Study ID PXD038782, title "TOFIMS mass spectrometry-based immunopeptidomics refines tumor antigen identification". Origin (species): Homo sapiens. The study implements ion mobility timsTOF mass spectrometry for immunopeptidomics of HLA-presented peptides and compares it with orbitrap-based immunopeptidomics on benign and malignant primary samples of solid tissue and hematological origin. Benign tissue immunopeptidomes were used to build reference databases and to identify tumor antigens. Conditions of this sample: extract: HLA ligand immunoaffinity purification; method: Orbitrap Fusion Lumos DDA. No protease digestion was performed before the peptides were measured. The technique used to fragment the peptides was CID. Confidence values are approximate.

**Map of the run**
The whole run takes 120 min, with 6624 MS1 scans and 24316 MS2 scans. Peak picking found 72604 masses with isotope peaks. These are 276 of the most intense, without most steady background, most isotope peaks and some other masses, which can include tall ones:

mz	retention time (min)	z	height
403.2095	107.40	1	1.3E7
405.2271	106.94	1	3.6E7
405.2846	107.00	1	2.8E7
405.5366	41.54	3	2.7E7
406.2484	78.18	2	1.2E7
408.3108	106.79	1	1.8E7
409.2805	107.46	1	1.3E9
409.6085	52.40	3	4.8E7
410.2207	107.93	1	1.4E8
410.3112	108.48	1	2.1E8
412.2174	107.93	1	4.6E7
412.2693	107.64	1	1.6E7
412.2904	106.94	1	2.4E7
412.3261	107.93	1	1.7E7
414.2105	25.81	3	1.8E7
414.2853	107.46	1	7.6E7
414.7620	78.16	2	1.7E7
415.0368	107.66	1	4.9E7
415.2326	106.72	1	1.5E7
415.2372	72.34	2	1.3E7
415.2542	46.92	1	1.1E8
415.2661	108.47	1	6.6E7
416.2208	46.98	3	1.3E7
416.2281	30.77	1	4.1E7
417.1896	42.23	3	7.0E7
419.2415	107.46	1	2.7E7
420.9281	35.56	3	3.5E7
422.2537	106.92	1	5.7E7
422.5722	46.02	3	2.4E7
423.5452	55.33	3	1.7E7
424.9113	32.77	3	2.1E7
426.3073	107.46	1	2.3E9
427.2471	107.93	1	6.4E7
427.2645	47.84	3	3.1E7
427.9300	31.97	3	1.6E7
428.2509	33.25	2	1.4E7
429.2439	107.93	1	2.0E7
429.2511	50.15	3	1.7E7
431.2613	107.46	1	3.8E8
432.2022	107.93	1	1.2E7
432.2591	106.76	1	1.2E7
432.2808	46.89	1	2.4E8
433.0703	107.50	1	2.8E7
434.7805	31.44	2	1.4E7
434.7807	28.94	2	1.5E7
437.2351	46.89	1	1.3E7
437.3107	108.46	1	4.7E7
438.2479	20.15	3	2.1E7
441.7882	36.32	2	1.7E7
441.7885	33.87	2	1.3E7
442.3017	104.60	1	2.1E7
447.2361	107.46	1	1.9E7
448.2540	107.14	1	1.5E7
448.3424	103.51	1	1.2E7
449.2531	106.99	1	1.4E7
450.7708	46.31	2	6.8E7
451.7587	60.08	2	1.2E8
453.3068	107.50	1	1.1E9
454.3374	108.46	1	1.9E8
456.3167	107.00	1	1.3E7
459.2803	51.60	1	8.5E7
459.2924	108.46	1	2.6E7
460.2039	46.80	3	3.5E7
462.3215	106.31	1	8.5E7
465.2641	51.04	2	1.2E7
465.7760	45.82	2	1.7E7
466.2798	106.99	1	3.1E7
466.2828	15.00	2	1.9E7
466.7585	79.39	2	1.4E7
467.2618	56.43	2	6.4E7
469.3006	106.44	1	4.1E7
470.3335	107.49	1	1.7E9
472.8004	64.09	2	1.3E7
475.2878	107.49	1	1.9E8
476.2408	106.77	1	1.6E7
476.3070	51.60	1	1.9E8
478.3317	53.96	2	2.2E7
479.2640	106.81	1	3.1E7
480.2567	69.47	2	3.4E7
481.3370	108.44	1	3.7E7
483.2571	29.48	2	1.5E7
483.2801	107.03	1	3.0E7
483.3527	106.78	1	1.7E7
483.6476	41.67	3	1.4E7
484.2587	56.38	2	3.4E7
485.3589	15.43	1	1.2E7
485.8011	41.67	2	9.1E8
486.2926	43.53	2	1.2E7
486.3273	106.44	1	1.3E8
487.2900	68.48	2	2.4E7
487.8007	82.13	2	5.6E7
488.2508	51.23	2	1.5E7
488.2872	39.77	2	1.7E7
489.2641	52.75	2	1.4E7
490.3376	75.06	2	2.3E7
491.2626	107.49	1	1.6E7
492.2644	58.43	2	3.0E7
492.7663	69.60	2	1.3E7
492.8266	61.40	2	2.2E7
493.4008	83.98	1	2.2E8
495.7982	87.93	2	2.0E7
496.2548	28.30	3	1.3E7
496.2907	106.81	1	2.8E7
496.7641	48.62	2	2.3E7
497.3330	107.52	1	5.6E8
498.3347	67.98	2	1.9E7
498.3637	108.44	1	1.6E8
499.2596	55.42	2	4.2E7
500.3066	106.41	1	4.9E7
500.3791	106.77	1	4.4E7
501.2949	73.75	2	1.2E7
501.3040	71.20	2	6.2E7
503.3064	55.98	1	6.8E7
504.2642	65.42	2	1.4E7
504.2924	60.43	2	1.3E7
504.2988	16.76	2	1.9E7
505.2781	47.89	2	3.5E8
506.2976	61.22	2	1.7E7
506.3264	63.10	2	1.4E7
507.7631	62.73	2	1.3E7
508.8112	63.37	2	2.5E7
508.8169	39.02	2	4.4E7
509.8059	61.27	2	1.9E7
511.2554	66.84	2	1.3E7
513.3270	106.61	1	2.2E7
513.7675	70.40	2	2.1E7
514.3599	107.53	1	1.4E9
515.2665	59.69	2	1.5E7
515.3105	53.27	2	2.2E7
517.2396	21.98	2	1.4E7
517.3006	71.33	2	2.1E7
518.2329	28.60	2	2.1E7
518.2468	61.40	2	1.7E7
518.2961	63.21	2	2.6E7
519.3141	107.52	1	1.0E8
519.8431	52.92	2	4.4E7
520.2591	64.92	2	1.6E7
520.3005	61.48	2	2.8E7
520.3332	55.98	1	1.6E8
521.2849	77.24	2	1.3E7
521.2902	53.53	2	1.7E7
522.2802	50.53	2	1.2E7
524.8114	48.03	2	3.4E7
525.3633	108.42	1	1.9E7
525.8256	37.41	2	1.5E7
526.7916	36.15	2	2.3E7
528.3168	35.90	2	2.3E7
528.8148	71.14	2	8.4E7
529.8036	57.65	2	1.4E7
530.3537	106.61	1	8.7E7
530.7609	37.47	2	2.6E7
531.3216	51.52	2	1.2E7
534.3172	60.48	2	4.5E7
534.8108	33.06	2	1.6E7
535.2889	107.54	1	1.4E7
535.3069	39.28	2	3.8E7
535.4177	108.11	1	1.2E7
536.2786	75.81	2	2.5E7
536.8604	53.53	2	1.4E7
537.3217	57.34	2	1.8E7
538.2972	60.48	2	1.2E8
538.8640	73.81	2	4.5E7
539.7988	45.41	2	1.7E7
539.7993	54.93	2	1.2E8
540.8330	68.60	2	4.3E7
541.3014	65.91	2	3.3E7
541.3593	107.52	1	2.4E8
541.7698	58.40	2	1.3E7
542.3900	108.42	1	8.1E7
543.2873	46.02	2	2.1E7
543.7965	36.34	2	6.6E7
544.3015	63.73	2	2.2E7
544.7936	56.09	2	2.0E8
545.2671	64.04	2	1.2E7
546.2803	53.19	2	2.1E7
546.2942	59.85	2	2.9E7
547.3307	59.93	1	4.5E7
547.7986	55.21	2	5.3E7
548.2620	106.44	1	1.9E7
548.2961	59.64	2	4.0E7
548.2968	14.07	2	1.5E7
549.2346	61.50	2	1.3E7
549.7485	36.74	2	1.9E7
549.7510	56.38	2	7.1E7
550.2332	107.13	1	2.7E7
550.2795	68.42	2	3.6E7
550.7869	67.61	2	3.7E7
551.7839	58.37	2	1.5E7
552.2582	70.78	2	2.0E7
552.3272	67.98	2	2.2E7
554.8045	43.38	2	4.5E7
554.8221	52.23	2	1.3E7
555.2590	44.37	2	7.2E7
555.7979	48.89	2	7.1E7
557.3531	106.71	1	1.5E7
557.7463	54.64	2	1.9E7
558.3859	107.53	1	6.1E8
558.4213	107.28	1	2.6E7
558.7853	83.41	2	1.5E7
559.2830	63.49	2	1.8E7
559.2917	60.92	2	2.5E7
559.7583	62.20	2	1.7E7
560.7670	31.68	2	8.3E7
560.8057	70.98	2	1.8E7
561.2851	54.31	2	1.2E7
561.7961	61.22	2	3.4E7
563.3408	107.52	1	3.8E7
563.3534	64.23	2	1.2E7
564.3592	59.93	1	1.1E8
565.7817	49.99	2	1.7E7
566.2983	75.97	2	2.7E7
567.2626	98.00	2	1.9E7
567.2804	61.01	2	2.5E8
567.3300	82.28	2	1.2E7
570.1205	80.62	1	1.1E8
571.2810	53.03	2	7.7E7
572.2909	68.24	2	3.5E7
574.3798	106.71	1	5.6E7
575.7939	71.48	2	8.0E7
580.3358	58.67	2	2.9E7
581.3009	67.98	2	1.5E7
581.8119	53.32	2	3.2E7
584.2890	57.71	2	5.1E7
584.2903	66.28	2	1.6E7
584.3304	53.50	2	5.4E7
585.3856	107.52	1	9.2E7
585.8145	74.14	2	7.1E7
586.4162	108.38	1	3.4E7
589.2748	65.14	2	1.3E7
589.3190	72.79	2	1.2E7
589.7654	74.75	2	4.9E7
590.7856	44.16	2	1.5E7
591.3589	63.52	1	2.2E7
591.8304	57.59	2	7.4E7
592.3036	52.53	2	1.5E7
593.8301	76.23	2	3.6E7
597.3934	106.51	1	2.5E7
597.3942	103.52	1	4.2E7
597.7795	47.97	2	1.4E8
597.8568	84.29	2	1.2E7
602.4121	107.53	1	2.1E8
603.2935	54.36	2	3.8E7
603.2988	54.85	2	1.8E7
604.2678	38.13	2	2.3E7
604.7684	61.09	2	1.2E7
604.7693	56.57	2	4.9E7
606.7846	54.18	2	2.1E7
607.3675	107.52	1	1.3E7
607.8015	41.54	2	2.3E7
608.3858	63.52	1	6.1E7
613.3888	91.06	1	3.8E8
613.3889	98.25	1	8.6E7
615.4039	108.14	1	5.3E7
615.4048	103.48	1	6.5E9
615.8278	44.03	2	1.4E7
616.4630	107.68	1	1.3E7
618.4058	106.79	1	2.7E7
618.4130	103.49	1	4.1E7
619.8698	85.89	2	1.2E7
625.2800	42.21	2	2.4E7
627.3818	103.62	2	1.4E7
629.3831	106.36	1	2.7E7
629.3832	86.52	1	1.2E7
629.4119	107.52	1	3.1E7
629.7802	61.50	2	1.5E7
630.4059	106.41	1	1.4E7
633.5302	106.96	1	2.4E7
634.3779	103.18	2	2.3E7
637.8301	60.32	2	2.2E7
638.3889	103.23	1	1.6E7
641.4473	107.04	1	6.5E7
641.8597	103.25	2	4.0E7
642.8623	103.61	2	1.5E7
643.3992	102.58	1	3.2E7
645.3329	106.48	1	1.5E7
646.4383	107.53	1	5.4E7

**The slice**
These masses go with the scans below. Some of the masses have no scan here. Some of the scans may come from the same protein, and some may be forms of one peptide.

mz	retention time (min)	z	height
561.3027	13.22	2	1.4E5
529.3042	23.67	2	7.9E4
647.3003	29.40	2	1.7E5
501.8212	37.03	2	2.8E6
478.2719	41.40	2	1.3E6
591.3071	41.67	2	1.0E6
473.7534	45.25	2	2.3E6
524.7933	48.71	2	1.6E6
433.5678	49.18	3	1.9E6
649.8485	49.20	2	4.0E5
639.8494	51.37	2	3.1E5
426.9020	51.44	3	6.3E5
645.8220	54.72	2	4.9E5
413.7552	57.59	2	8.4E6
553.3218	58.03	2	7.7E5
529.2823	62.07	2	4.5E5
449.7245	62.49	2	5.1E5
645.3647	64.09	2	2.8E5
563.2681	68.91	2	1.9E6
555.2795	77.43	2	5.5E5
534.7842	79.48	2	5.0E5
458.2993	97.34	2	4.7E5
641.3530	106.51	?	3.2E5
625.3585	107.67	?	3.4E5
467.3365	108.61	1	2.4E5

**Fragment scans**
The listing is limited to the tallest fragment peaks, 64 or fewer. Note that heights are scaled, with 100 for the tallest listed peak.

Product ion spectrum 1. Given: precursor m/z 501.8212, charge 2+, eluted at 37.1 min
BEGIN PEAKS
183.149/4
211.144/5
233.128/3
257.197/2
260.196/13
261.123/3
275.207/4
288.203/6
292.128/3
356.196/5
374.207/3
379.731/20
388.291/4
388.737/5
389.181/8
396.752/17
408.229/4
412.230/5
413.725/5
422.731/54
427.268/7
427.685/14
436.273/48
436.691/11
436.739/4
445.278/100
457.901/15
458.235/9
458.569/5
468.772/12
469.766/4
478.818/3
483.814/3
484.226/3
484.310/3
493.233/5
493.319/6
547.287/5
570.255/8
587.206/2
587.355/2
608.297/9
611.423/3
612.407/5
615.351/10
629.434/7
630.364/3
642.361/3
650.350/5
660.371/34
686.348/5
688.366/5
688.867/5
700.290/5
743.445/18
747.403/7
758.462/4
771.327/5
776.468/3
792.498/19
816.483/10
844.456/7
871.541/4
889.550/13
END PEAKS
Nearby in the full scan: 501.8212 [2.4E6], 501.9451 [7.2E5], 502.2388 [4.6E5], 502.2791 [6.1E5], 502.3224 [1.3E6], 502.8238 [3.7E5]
Peptide: LPYQIKKI
Confidence: very strong
Protein: E3 ubiquitin-protein ligase UBR4 (UBR4, Q5T4S7)
Fragment matches: 260.196 (y_2+) | 388.291 (y_3+) | 629.434 (y_5+) | 792.498 (y_6+) | 396.752 (y_6++) | 889.550 (y_7+) | 445.278 (y_7++) | 211.144 (b_2+) | 374.207 (b_3+) | 615.351 (b_5+) | 743.445 (b_6+) | 871.541 (b_7+) | 436.273 (b_7++) | 612.407 (y_5-NH3+) | 356.196 (b_3-H2O+) | 427.268 (b_7-H2O++) | 183.149 (a_2+) | 587.355 (a_5+) | 233.128 (int PY-CO) | 257.197 (int KK) | 261.123 (int PY) | 292.128 (int YQ) | 389.181 (int PYQ) | 630.364 (int PYQIK)

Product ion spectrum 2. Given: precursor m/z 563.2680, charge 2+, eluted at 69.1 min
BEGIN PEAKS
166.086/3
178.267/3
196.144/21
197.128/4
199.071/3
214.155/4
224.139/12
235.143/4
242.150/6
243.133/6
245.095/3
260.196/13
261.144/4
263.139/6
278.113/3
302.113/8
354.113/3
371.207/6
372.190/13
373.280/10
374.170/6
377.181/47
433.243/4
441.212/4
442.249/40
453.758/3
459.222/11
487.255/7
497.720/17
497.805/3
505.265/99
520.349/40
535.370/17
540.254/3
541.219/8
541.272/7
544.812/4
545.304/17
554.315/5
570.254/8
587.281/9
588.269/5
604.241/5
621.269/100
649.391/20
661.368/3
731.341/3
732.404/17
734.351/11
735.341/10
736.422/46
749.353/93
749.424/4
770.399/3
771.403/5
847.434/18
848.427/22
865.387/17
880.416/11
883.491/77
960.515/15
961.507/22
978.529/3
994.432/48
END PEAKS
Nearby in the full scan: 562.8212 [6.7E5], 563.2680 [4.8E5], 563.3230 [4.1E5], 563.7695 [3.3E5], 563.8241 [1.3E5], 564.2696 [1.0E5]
Peptide: VYNPM(ox)PFEL
Confidence: very strong
Protein: Trafficking protein particle complex subunit 9 (TRAPPC9, Q96Q05)
Fragment matches: 261.144 (y_2+) | 505.265 (y_4+) | 749.353 (y_6+) | 263.139 (b_2+) | 377.181 (b_3+) | 621.269 (b_5+) | 865.387 (b_7+) | 994.432 (b_8+) | 243.133 (y_2-H2O+) | 487.255 (y_4-H2O+) | 731.341 (y_6-H2O+) | 604.241 (b_5-NH3+) | 235.143 (a_2+) | 245.095 (int PM(ox)) | 278.113 (int YN) | 374.170 (int PFE)
Probably co-isolated: QIFSEFLLK [z=2] - 242.150 (b_2+) | 260.196 (y_2+) | 373.280 (y_3+) | 520.349 (y_4+) | 649.391 (y_5+) | 736.422 (y_6+) | 883.491 (y_7+) | 978.529 (b_8+)

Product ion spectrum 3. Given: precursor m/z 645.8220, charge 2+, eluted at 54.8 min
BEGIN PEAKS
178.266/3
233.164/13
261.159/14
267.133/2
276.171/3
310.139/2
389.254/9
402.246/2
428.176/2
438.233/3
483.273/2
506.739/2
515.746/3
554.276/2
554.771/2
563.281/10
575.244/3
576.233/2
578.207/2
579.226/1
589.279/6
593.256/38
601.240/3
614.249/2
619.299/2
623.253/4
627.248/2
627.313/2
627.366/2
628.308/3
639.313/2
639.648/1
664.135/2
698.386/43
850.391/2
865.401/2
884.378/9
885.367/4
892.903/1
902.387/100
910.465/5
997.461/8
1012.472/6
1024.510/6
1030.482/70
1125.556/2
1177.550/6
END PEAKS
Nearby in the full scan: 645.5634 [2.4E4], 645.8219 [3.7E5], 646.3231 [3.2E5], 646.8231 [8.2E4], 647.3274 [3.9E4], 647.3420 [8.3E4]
Peptide: IFKPPDPDNTF
Confidence: very strong
Protein: Modulator of apoptosis 1 (MOAP1, Q96BY2)
Fragment matches: 267.133 (y_2+) | 593.256 (y_5+) | 902.387 (y_8+) | 1030.482 (y_9+) | 515.746 (y_9++) | 1177.550 (y_10+) | 589.279 (y_10++) | 261.159 (b_2+) | 389.254 (b_3+) | 698.386 (b_6+) | 910.465 (b_8+) | 1024.510 (b_9+) | 1125.556 (b_10+) | 563.281 (b_10++) | 575.244 (y_5-H2O+) | 576.233 (y_5-NH3+) | 884.378 (y_8-H2O+) | 885.367 (y_8-NH3+) | 1012.472 (y_9-H2O+) | 506.739 (y_9-H2O++) | 554.276 (b_10-H2O++) | 554.771 (b_10-NH3++) | 233.164 (a_2+) | 276.171 (int FK) | 310.139 (int PPD) | 428.176 (int PDNT) | 438.233 (int KPPD)

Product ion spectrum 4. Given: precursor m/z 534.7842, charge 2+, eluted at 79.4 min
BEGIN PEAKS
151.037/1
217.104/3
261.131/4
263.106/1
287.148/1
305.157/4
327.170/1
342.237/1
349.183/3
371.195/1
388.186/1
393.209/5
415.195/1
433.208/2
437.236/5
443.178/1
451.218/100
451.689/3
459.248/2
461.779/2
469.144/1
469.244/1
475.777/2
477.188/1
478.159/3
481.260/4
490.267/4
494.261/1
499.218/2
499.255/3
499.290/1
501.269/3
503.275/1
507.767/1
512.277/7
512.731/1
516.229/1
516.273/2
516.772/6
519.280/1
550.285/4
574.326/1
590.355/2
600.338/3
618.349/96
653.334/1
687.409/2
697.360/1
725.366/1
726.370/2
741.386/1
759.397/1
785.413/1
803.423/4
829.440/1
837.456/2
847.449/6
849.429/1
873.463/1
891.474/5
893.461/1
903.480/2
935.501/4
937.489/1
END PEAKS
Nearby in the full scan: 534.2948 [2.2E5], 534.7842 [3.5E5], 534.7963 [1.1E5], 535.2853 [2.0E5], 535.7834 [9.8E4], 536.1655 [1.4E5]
Peptide: EYILVPSTF
Confidence: strong
Protein: Calpain-2 catalytic subunit (CAPN2, P17655)
Fragment matches: 451.218 (y_4+) | 550.285 (y_5+) | 519.280 (b_4+) | 618.349 (b_5+) | 903.480 (b_8+) | 433.208 (y_4-H2O+) | 388.186 (b_3-H2O+) | 501.269 (b_4-H2O+) | 600.338 (b_5-H2O+) | 590.355 (a_5+)

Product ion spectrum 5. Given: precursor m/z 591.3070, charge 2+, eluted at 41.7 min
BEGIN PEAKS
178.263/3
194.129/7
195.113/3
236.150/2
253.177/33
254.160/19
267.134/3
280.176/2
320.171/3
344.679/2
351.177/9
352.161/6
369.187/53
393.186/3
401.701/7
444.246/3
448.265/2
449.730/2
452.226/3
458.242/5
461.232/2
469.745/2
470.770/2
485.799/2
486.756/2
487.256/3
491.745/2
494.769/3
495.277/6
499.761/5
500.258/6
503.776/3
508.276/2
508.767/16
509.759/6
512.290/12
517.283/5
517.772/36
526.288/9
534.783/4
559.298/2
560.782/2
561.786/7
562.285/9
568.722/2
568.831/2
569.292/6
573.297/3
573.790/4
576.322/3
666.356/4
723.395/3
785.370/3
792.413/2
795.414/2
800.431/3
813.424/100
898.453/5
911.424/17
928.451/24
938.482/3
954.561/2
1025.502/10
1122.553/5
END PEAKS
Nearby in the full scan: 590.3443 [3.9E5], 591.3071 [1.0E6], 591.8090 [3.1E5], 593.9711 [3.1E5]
Peptide: RPDYRNITF
Confidence: very strong
Protein: Methionine synthase (MTR, Q99707)
Fragment matches: 267.134 (y_2+) | 813.424 (y_6+) | 928.451 (y_7+) | 1025.502 (y_8+) | 254.160 (b_2+) | 369.187 (b_3+) | 344.679 (b_5++) | 401.701 (b_6++) | 458.242 (b_7++) | 508.767 (b_8++) | 795.414 (y_6-H2O+) | 911.424 (y_7-NH3+) | 236.150 (b_2-H2O+) | 351.177 (b_3-H2O+) | 352.161 (b_3-NH3+) | 785.370 (b_6-NH3+) | 393.186 (b_6-NH3++) | 898.453 (b_7-NH3+) | 449.730 (b_7-NH3++) | 499.761 (b_8-H2O++) | 500.258 (b_8-NH3++) | 320.171 (int YR)

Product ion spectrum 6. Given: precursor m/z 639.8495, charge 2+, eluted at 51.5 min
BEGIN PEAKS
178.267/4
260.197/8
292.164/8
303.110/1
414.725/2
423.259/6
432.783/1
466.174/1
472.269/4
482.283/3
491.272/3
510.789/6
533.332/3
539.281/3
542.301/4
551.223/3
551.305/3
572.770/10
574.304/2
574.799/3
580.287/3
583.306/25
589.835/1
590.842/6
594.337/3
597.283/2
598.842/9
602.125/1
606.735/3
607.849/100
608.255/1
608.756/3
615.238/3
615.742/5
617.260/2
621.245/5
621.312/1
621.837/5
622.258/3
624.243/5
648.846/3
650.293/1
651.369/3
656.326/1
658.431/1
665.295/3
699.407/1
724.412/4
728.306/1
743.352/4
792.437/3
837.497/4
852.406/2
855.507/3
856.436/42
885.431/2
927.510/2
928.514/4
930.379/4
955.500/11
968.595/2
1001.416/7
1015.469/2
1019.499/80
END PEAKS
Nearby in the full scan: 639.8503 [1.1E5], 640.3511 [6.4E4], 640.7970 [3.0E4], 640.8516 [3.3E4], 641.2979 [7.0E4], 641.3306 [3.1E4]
Peptide: M(ox)YIRYLYKL
Confidence: very strong
Protein: Dedicator of cytokinesis protein 2 (DOCK2, Q92608) (or a close relative)
Fragment matches: 260.197 (y_2+) | 423.259 (y_3+) | 699.407 (y_5+) | 855.507 (y_6+) | 968.595 (y_7+) | 580.287 (b_4+) | 743.352 (b_5+) | 856.436 (b_6+) | 1019.499 (b_7+) | 574.304 (b_8++) | 792.437 (b_6-CH4SO+) | 955.500 (b_7-CH4SO+) | 607.849 (precursor-CH4SO++)

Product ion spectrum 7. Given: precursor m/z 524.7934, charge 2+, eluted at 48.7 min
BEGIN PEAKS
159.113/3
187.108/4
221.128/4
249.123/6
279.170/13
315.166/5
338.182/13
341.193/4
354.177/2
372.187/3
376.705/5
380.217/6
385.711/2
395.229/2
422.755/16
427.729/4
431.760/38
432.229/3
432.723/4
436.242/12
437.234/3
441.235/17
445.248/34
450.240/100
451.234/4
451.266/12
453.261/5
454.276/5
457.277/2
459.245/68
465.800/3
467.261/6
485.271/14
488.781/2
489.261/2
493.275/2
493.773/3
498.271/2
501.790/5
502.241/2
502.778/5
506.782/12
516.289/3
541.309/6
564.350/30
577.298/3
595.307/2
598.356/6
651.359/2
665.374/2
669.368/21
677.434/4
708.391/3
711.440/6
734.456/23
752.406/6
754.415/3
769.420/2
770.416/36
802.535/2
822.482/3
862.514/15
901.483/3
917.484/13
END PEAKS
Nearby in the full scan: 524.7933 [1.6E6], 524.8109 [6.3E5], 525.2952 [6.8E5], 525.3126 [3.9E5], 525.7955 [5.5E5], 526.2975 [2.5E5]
Peptide: SPRLSQTFL
Confidence: very strong
Protein: Dedicator of cytokinesis protein 2 (DOCK2, Q92608)
Fragment matches: 279.170 (y_2+) | 380.217 (y_3+) | 595.307 (y_5+) | 708.391 (y_6+) | 341.193 (b_3+) | 454.276 (b_4+) | 541.309 (b_5+) | 669.368 (b_6+) | 770.416 (b_7+) | 385.711 (b_7++) | 917.484 (b_8+) | 459.245 (b_8++) | 577.298 (y_5-H2O+) | 651.359 (b_6-H2O+) | 752.406 (b_7-H2O+) | 376.705 (b_7-H2O++) | 450.240 (b_8-H2O++) | 221.128 (int TF-CO) | 249.123 (int TF)
Probably co-isolated: SVQGIIIYR [z=2] - 187.108 (b_2+) | 315.166 (b_3+) | 338.182 (y_2+) | 372.187 (b_4+) | 451.266 (y_3+) | 485.271 (b_5+) | 564.350 (y_4+) | 598.356 (b_6+) | 677.434 (y_5+) | 711.440 (b_7+) | 734.456 (y_6+) | 862.514 (y_7+)

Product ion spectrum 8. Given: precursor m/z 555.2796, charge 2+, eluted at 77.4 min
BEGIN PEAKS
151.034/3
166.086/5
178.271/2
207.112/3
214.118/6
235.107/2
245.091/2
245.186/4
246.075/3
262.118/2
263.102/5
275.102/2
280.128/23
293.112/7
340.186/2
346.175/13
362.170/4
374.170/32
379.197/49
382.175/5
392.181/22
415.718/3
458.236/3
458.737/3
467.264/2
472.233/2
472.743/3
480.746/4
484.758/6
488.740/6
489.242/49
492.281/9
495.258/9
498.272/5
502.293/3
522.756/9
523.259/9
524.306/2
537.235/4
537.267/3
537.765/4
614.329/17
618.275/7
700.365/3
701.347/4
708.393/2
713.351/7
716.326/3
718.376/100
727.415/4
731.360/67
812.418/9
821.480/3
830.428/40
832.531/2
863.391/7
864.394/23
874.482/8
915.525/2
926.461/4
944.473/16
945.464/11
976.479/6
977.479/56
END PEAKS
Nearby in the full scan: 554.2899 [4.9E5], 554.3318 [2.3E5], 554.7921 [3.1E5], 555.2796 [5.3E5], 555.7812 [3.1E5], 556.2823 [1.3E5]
Peptide: EYVPEIVNF
Confidence: very strong
Protein: Cysteine--tRNA ligase, cytoplasmic (CARS1, P49589)
Fragment matches: 166.086 (y_1+) | 280.128 (y_2+) | 379.197 (y_3+) | 492.281 (y_4+) | 718.376 (y_6+) | 293.112 (b_2+) | 392.181 (b_3+) | 618.275 (b_5+) | 731.360 (b_6+) | 830.428 (b_7+) | 944.473 (b_8+) | 262.118 (y_2-H2O+) | 263.102 (y_2-NH3+) | 362.170 (y_3-NH3+) | 700.365 (y_6-H2O+) | 701.347 (y_6-NH3+) | 275.102 (b_2-H2O+) | 374.170 (b_3-H2O+) | 713.351 (b_6-H2O+) | 812.418 (b_7-H2O+) | 926.461 (b_8-H2O+) | 214.118 (int VN) | 340.186 (int PEI)

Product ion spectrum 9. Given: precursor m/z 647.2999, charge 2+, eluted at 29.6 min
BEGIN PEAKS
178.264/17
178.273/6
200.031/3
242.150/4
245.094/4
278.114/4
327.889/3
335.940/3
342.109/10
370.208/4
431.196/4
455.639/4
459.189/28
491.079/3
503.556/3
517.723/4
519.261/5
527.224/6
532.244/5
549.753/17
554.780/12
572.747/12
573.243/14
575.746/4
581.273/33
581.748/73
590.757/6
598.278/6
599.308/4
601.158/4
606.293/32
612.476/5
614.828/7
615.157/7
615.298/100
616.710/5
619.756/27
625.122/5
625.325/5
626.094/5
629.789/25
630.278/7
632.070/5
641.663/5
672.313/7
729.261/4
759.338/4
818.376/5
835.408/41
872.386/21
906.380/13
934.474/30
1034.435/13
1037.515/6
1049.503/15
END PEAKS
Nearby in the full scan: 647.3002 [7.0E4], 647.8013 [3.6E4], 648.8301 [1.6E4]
Peptide: unidentified

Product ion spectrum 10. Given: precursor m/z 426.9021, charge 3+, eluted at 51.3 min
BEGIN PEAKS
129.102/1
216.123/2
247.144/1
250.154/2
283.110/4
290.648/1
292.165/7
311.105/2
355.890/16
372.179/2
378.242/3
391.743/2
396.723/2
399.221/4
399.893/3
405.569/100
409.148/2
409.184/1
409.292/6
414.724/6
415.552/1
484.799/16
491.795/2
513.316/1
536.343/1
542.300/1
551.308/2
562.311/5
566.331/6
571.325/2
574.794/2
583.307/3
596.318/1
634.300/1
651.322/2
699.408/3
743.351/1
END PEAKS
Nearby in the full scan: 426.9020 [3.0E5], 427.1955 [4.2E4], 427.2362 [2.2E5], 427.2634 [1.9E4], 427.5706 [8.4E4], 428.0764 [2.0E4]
Peptide: M(ox)YIRYLYKL
Confidence: very strong
Protein: Dedicator of cytokinesis protein 2 (DOCK2, Q92608) (or a close relative)
Fragment matches: 536.343 (y_4+) | 699.408 (y_5+) | 484.799 (y_7++) | 566.331 (y_8++) | 311.105 (b_2+) | 290.648 (b_4++) | 743.351 (b_5+) | 372.179 (b_5++) | 283.110 (a_2+) | 405.569 (precursor-CH4SO+++)

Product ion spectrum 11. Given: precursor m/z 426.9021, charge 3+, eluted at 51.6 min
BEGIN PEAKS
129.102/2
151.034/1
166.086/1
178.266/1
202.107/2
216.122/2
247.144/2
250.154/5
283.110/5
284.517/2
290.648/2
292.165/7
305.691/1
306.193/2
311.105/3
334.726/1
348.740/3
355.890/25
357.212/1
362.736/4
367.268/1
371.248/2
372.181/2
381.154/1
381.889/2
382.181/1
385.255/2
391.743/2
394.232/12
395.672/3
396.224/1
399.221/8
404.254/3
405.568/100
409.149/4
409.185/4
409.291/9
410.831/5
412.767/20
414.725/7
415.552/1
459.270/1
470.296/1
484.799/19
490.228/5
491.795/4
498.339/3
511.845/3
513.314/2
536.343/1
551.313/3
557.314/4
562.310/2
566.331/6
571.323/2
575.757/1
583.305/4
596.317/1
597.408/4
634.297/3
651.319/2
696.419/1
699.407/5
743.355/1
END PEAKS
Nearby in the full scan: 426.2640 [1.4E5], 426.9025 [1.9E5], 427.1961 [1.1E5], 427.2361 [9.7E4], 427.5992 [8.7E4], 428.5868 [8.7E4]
Same precursor as scan 10 and at about the same time. The peaks in common include that scan's b_2+, b_4++, b_5+, b_5++, y_4+, y_5+, y_7++ and y_8++.
Peptide: M(ox)YIRYLYKL
Confidence: strong
Protein: Dedicator of cytokinesis protein 2 (DOCK2, Q92608) (or a close relative)
Fragment matches: 536.343 (y_4+) | 699.407 (y_5+) | 484.799 (y_7++) | 566.331 (y_8++) | 311.105 (b_2+) | 290.648 (b_4++) | 743.355 (b_5+) | 372.181 (b_5++) | 283.110 (a_2+) | 405.568 (precursor-CH4SO+++)

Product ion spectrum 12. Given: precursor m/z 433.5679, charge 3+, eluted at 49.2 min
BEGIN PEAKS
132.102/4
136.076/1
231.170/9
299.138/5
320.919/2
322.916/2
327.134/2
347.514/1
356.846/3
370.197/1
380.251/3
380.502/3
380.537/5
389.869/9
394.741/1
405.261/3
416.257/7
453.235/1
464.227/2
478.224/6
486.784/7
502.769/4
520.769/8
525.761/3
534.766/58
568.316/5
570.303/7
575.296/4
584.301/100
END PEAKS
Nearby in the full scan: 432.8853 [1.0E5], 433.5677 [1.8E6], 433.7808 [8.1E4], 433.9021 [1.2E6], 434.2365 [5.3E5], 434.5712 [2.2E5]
Peptide: YYSPHGHILVL
Confidence: very strong
Protein: Eukaryotic translation initiation factor 2A (EIF2A, Q9BY44)
Fragment matches: 132.102 (y_1+) | 231.170 (y_2+) | 394.741 (y_7++) | 486.784 (y_9++) | 568.316 (y_10++) | 327.134 (b_2+) | 478.224 (b_8++) | 534.766 (b_9++) | 584.301 (b_10++) | 525.761 (b_9-H2O++) | 575.296 (b_10-H2O++) | 299.138 (a_2+) | 136.076 (imm Y)

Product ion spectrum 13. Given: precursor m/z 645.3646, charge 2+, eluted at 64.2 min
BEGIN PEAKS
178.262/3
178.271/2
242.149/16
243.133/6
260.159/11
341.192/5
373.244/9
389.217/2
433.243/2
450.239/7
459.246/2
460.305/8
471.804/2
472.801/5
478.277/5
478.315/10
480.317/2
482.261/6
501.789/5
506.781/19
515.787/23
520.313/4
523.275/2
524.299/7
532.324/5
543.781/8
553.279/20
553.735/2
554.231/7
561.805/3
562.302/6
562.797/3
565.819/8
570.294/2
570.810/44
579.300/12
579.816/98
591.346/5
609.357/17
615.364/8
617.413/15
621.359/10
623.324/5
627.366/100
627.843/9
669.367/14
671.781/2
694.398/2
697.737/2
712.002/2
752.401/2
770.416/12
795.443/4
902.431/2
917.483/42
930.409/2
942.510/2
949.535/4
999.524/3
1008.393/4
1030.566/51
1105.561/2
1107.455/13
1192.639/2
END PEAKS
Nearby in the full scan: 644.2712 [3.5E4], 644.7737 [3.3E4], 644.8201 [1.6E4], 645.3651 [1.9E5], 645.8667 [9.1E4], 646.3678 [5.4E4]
Against scan 7, the neutral mass is about 241.14 Da heavier. The peaks in common include scan 7's b_3+, b_6+, b_7+, b_8+ and b_8++. Moved by the same mass: scan 7's y_2+ to 520.313 (y_4+ here), y_3+ to 621.359 (y_5+ here), y_6+ to 949.535 (y_8+ here).
Peptide: SPRLSQTFLQL
Confidence: very strong
Protein: Dedicator of cytokinesis protein 2 (DOCK2, Q92608)
Fragment matches: 260.159 (y_2+) | 373.244 (y_3+) | 520.313 (y_4+) | 621.359 (y_5+) | 949.535 (y_8+) | 341.192 (b_3+) | 669.367 (b_6+) | 770.416 (b_7+) | 917.483 (b_8+) | 459.246 (b_8++) | 1030.566 (b_9+) | 515.787 (b_9++) | 579.816 (b_10++) | 242.149 (y_2-H2O+) | 243.133 (y_2-NH3+) | 752.401 (b_7-H2O+) | 450.239 (b_8-H2O++) | 506.781 (b_9-H2O++) | 570.810 (b_10-H2O++) | 389.217 (int FLQ)

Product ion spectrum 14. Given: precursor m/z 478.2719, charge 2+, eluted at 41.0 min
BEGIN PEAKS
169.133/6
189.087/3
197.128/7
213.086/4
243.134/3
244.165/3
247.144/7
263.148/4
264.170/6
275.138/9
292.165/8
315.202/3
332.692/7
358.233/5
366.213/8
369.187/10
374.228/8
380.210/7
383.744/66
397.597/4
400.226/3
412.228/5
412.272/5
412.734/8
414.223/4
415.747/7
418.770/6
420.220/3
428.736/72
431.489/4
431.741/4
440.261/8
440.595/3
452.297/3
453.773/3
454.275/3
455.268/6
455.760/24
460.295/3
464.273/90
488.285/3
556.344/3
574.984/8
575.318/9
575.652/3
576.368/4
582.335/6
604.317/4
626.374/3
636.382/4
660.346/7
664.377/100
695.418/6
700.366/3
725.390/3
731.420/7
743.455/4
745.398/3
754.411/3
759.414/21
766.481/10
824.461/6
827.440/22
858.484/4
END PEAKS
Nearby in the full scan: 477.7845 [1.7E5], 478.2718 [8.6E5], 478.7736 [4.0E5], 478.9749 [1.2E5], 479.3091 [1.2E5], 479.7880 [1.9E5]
Peptide: no peptide assigned

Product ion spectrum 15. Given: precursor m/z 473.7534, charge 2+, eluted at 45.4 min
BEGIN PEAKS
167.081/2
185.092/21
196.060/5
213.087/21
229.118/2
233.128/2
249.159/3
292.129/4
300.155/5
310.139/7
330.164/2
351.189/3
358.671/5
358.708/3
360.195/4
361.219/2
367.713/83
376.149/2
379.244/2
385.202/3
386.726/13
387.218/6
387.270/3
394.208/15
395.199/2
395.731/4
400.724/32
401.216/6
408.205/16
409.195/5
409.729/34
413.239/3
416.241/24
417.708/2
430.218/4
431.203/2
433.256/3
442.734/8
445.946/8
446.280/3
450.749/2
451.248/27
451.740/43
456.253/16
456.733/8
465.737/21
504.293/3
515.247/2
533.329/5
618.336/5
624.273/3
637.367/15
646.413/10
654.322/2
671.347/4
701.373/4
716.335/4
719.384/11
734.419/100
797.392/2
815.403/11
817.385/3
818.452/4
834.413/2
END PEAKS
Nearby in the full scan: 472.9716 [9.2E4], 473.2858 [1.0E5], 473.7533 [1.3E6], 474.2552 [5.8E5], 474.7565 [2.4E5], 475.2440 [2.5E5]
Peptide: DPPYSRVI
Confidence: very strong
Protein: E3 ubiquitin-protein ligase Praja-2 (PJA2, O43164)
Fragment matches: 387.270 (y_3+) | 637.367 (y_5+) | 734.419 (y_6+) | 367.713 (y_6++) | 416.241 (y_7++) | 213.087 (b_2+) | 310.139 (b_3+) | 716.335 (b_6+) | 358.671 (b_6++) | 815.403 (b_7+) | 408.205 (b_7++) | 358.708 (y_6-H2O++) | 292.129 (b_3-H2O+) | 797.392 (b_7-H2O+) | 185.092 (a_2+)

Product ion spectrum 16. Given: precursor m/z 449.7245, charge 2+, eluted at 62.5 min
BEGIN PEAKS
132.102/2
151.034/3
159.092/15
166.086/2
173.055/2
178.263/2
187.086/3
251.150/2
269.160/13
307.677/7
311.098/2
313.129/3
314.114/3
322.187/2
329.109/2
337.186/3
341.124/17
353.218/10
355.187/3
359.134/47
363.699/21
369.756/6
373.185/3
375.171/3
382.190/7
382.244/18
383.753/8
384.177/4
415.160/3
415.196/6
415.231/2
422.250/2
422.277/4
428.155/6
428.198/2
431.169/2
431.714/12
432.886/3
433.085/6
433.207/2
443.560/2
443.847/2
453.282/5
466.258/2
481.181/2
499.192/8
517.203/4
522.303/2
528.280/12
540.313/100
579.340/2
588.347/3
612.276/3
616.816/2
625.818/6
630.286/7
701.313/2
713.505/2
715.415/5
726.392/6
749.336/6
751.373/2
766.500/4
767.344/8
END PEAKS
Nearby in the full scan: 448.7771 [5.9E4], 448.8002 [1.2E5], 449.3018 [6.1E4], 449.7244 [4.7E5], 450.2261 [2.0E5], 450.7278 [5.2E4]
Peptide: DGWSALHI
Confidence: very strong
Protein: Notch-regulated ankyrin repeat-containing protein (NRARP, Q7Z6K4)
Fragment matches: 132.102 (y_1+) | 269.160 (y_2+) | 382.244 (y_3+) | 453.282 (y_4+) | 540.313 (y_5+) | 726.392 (y_6+) | 363.699 (y_6++) | 173.055 (b_2+) | 359.134 (b_3+) | 517.203 (b_5+) | 630.286 (b_6+) | 767.344 (b_7+) | 384.177 (b_7++) | 251.150 (y_2-H2O+) | 522.303 (y_5-H2O+) | 341.124 (b_3-H2O+) | 428.155 (b_4-H2O+) | 499.192 (b_5-H2O+) | 612.276 (b_6-H2O+) | 749.336 (b_7-H2O+) | 375.171 (b_7-H2O++) | 322.187 (int ALH) | 159.092 (imm W)

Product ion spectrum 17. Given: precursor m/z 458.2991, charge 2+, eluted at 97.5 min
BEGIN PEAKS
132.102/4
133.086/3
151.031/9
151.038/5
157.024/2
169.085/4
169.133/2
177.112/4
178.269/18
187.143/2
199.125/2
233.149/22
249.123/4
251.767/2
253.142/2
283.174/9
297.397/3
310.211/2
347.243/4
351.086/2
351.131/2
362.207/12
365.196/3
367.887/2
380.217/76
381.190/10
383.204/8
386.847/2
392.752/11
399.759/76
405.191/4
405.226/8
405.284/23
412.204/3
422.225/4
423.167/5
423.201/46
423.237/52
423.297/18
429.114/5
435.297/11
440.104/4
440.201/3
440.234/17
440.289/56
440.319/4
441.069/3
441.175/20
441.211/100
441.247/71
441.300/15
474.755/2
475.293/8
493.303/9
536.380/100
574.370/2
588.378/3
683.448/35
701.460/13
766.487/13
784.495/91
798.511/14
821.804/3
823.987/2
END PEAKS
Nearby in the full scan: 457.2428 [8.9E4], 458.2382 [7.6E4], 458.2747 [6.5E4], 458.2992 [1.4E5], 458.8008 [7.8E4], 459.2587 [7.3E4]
Peptide: VPLIIFTI
Confidence: strong
Protein: Bone marrow stromal antigen 2 (BST2, Q10589)
Fragment matches: 132.102 (y_1+) | 233.149 (y_2+) | 380.217 (y_3+) | 493.303 (y_4+) | 310.211 (b_3+) | 423.297 (b_4+) | 536.380 (b_5+) | 683.448 (b_6+) | 784.495 (b_7+) | 362.207 (y_3-H2O+) | 475.293 (y_4-H2O+) | 588.378 (y_5-H2O+) | 701.460 (y_6-H2O+) | 798.511 (y_7-H2O+) | 405.284 (b_4-H2O+) | 766.487 (b_7-H2O+) | 169.133 (a_2+) | 249.123 (int FT)

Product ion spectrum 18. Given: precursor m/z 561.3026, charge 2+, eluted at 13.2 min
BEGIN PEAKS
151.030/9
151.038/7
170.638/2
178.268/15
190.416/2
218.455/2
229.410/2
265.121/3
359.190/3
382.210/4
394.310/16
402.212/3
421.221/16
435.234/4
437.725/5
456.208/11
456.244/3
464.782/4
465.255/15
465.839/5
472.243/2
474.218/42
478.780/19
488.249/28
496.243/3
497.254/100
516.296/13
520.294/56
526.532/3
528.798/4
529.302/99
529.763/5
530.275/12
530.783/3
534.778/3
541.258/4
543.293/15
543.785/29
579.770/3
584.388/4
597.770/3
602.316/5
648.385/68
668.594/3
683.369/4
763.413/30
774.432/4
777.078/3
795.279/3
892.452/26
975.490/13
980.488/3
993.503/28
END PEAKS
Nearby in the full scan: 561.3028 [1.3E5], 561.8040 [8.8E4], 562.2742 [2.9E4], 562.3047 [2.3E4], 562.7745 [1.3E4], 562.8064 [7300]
Peptide: KTEDKVRVM(ox)
Confidence: very strong
Protein: Caspase-4 (CASP4, P49662)
Fragment matches: 265.121 (y_2+) | 421.221 (y_3+) | 520.294 (y_4+) | 648.385 (y_5+) | 763.413 (y_6+) | 382.210 (y_6++) | 892.452 (y_7+) | 993.503 (y_8+) | 497.254 (y_8++) | 359.190 (b_3+) | 474.218 (b_4+) | 602.316 (b_5+) | 478.780 (b_8++) | 584.388 (y_5-CH4SO+) | 437.725 (y_7-H2O++) | 975.490 (y_8-H2O+) | 465.255 (y_8-CH4SO++) | 488.249 (y_8-H2O++) | 456.208 (b_4-H2O+) | 683.369 (b_6-H2O+) | 529.302 (precursor-CH4SO++) | 472.243 (int EDKV)

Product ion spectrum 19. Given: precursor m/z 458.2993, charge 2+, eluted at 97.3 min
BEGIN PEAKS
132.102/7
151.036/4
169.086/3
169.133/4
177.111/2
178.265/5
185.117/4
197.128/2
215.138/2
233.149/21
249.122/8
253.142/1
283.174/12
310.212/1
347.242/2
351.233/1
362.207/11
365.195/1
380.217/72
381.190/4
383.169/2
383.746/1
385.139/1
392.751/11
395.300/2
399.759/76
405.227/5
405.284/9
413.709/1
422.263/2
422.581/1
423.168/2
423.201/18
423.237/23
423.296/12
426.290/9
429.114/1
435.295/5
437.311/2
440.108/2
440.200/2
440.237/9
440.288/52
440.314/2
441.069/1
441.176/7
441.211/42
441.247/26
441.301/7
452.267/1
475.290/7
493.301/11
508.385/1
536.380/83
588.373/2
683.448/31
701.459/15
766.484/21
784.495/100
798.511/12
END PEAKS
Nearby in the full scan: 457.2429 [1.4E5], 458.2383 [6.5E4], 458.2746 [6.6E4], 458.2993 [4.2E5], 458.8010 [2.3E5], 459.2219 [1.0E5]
The same precursor as scan 17 and at about the same time. Recurring here: that scan's b_4+, b_5+, b_6+, b_7+, y_1+, y_2+, y_3+ and y_4+.
Peptide: VPLIIFTI
Confidence: very strong
Protein: Bone marrow stromal antigen 2 (BST2, Q10589)
Fragment matches: 132.102 (y_1+) | 233.149 (y_2+) | 380.217 (y_3+) | 493.301 (y_4+) | 197.128 (b_2+) | 310.212 (b_3+) | 423.296 (b_4+) | 536.380 (b_5+) | 683.448 (b_6+) | 784.495 (b_7+) | 215.138 (y_2-H2O+) | 362.207 (y_3-H2O+) | 475.290 (y_4-H2O+) | 588.373 (y_5-H2O+) | 701.459 (y_6-H2O+) | 798.511 (y_7-H2O+) | 405.284 (b_4-H2O+) | 766.484 (b_7-H2O+) | 169.133 (a_2+) | 395.300 (a_4+) | 508.385 (a_5+) | 249.122 (int FT) | 437.311 (int PLII)

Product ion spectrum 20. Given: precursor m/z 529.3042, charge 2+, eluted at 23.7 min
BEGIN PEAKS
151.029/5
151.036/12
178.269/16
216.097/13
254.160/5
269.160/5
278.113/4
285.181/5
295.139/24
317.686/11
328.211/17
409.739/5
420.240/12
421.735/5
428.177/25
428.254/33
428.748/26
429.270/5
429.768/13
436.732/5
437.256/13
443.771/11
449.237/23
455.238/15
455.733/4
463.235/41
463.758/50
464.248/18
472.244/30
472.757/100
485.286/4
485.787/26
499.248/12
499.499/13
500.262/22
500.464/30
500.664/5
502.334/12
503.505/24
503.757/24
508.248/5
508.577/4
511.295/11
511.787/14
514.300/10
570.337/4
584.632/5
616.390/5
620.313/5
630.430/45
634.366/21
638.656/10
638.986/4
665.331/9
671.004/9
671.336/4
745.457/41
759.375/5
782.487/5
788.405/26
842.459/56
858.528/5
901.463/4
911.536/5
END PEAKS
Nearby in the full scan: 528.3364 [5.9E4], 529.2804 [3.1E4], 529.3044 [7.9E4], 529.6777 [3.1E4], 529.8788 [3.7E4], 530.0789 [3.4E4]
Peptide: SPQDKRTLL
Confidence: very strong
Protein: TBC1 domain family member 15 (TBC1D15, Q8TC07)
Fragment matches: 502.334 (y_4+) | 630.430 (y_5+) | 745.457 (y_6+) | 485.787 (y_8++) | 428.177 (b_4+) | 463.758 (b_8++) | 428.254 (y_7-H2O++) | 428.748 (y_7-NH3++) | 295.139 (b_3-H2O+) | 455.238 (b_8-NH3++)

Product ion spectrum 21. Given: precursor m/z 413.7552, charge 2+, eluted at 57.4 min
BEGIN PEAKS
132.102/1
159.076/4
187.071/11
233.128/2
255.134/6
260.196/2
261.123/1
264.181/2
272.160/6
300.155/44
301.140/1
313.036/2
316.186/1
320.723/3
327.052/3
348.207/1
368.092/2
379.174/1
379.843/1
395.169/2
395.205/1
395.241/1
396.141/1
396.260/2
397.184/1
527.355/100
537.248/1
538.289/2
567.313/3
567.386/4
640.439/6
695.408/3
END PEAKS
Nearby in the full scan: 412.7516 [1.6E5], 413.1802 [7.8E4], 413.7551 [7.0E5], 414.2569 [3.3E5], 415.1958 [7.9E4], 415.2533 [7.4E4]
Peptide: DAIPGLKI
Confidence: strong
Protein: TBC1 domain family member 15 (TBC1D15, Q8TC07)
Fragment matches: 132.102 (y_1+) | 260.196 (y_2+) | 527.355 (y_5+) | 264.181 (y_5++) | 640.439 (y_6+) | 320.723 (y_6++) | 187.071 (b_2+) | 300.155 (b_3+) | 567.313 (b_6+) | 695.408 (b_7+) | 348.207 (b_7++) | 159.076 (a_2+) | 272.160 (a_3+) | 396.260 (int PGLK)

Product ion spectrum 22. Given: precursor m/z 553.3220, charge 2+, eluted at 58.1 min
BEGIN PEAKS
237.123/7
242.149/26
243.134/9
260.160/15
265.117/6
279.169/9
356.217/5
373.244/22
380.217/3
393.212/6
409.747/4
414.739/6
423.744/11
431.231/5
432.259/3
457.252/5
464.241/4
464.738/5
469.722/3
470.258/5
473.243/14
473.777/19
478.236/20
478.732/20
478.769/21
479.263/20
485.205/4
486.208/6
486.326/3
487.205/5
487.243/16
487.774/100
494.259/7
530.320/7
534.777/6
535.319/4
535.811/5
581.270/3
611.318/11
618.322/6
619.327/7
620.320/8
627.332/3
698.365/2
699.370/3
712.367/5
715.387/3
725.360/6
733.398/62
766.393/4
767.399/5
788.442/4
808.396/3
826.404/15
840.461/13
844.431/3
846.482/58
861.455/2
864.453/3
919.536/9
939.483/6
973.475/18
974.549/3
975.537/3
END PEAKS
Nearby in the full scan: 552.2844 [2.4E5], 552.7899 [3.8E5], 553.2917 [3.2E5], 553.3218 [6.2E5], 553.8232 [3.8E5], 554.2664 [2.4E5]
Peptide: SVNRYILQL
Confidence: very strong
Protein: E3 ubiquitin-protein ligase UBR4 (UBR4, Q5T4S7)
Fragment matches: 260.160 (y_2+) | 373.244 (y_3+) | 486.326 (y_4+) | 919.536 (y_7+) | 457.252 (b_4+) | 620.320 (b_5+) | 733.398 (b_6+) | 846.482 (b_7+) | 423.744 (b_7++) | 974.549 (b_8+) | 487.774 (b_8++) | 242.149 (y_2-H2O+) | 243.134 (y_2-NH3+) | 356.217 (y_3-NH3+) | 715.387 (b_6-H2O+) | 414.739 (b_7-H2O++) | 478.769 (b_8-H2O++) | 479.263 (b_8-NH3++)
Probably co-isolated: TYKAFNTFI [z=2] - 265.117 (b_2+) | 279.169 (y_2+) | 380.217 (y_3+) | 393.212 (b_3+) | 494.259 (y_4+) | 611.318 (b_5+) | 712.367 (y_6+) | 725.360 (b_6+) | 826.404 (b_7+) | 840.461 (y_7+) | 973.475 (b_8+)

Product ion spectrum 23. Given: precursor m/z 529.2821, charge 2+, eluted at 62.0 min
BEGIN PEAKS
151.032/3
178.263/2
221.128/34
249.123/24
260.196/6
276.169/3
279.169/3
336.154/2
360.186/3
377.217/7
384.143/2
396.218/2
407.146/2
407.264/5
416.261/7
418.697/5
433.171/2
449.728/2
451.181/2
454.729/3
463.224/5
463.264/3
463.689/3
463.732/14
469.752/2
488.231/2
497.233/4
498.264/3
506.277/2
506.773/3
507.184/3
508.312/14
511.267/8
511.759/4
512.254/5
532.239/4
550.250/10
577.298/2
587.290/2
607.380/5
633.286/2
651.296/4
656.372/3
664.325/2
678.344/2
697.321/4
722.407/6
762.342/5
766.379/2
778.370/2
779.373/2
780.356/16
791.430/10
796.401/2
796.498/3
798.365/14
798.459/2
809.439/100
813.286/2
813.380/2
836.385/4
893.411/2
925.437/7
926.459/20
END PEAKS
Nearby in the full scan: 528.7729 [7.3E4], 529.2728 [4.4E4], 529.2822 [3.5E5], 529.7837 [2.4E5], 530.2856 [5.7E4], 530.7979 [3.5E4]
Peptide: TFSDVTFKL
Confidence: very strong
Protein: Rho-related BTB domain-containing protein 1 (RHOBTB1, O94844)
Fragment matches: 260.196 (y_2+) | 407.264 (y_3+) | 508.312 (y_4+) | 607.380 (y_5+) | 722.407 (y_6+) | 809.439 (y_7+) | 249.123 (b_2+) | 336.154 (b_3+) | 451.181 (b_4+) | 550.250 (b_5+) | 651.296 (b_6+) | 798.365 (b_7+) | 926.459 (b_8+) | 463.732 (b_8++) | 791.430 (y_7-H2O+) | 396.218 (y_7-H2O++) | 469.752 (y_8-H2O++) | 433.171 (b_4-H2O+) | 532.239 (b_5-H2O+) | 633.286 (b_6-H2O+) | 780.356 (b_7-H2O+) | 454.729 (b_8-H2O++) | 221.128 (a_2+) | 276.169 (int FK) | 377.217 (int TFK)

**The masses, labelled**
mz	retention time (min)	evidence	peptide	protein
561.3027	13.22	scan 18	KTEDKVRVM(ox)	CASP4
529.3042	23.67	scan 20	SPQDKRTLL	TBC1D15
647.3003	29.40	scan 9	unassigned	-
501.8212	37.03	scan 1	LPYQIKKI	UBR4
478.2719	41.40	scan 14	unassigned	-
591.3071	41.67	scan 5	RPDYRNITF	MTR
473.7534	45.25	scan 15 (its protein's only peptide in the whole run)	DPPYSRVI	PJA2 (rests on one peptide)
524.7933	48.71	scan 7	SPRLSQTFL	DOCK2
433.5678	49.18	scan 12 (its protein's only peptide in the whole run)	YYSPHGHILVL	EIF2A (rests on one peptide)
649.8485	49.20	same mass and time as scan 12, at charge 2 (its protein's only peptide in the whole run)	YYSPHGHILVL	EIF2A (rests on one peptide)
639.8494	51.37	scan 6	M(ox)YIRYLYKL	DOCK2 (or a close relative)
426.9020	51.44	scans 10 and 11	M(ox)YIRYLYKL	DOCK2 (or a close relative)
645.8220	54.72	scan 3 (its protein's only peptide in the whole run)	IFKPPDPDNTF	MOAP1 (rests on one peptide)
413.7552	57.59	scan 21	DAIPGLKI	TBC1D15
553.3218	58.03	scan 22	SVNRYILQL	UBR4
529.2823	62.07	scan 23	TFSDVTFKL	RHOBTB1
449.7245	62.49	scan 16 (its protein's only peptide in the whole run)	DGWSALHI	NRARP (rests on one peptide)
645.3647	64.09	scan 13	SPRLSQTFLQL	DOCK2
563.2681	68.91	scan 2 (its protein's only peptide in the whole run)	VYNPM(ox)PFEL	TRAPPC9 (rests on one peptide)
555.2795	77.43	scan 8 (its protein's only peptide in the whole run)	EYVPEIVNF	CARS1 (rests on one peptide)
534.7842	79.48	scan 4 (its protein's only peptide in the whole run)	EYILVPSTF	CAPN2 (rests on one peptide)
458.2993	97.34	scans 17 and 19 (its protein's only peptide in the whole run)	VPLIIFTI	BST2 (rests on one peptide)
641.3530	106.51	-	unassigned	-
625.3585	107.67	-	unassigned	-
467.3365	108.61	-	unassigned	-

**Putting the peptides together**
- Scans 1 and 22: 2 peptides of E3 ubiquitin-protein ligase UBR4 (UBR4, Q5T4S7). These scans cover residues 3167-3174 and 3791-3799 of its 5183 residues.
- Scans 6, 7, 10, 11 and 13: 3 peptides of Dedicator of cytokinesis protein 2 (DOCK2, Q92608). These scans cover residues 1219-1227 and 1780-1790 of its 1830 residues. 1 of the peptides could also come from a close relative.
- Scans 20 and 21: 2 peptides of TBC1 domain family member 15 (TBC1D15, Q8TC07). These scans cover residues 186-194 and 282-289 of its 691 residues.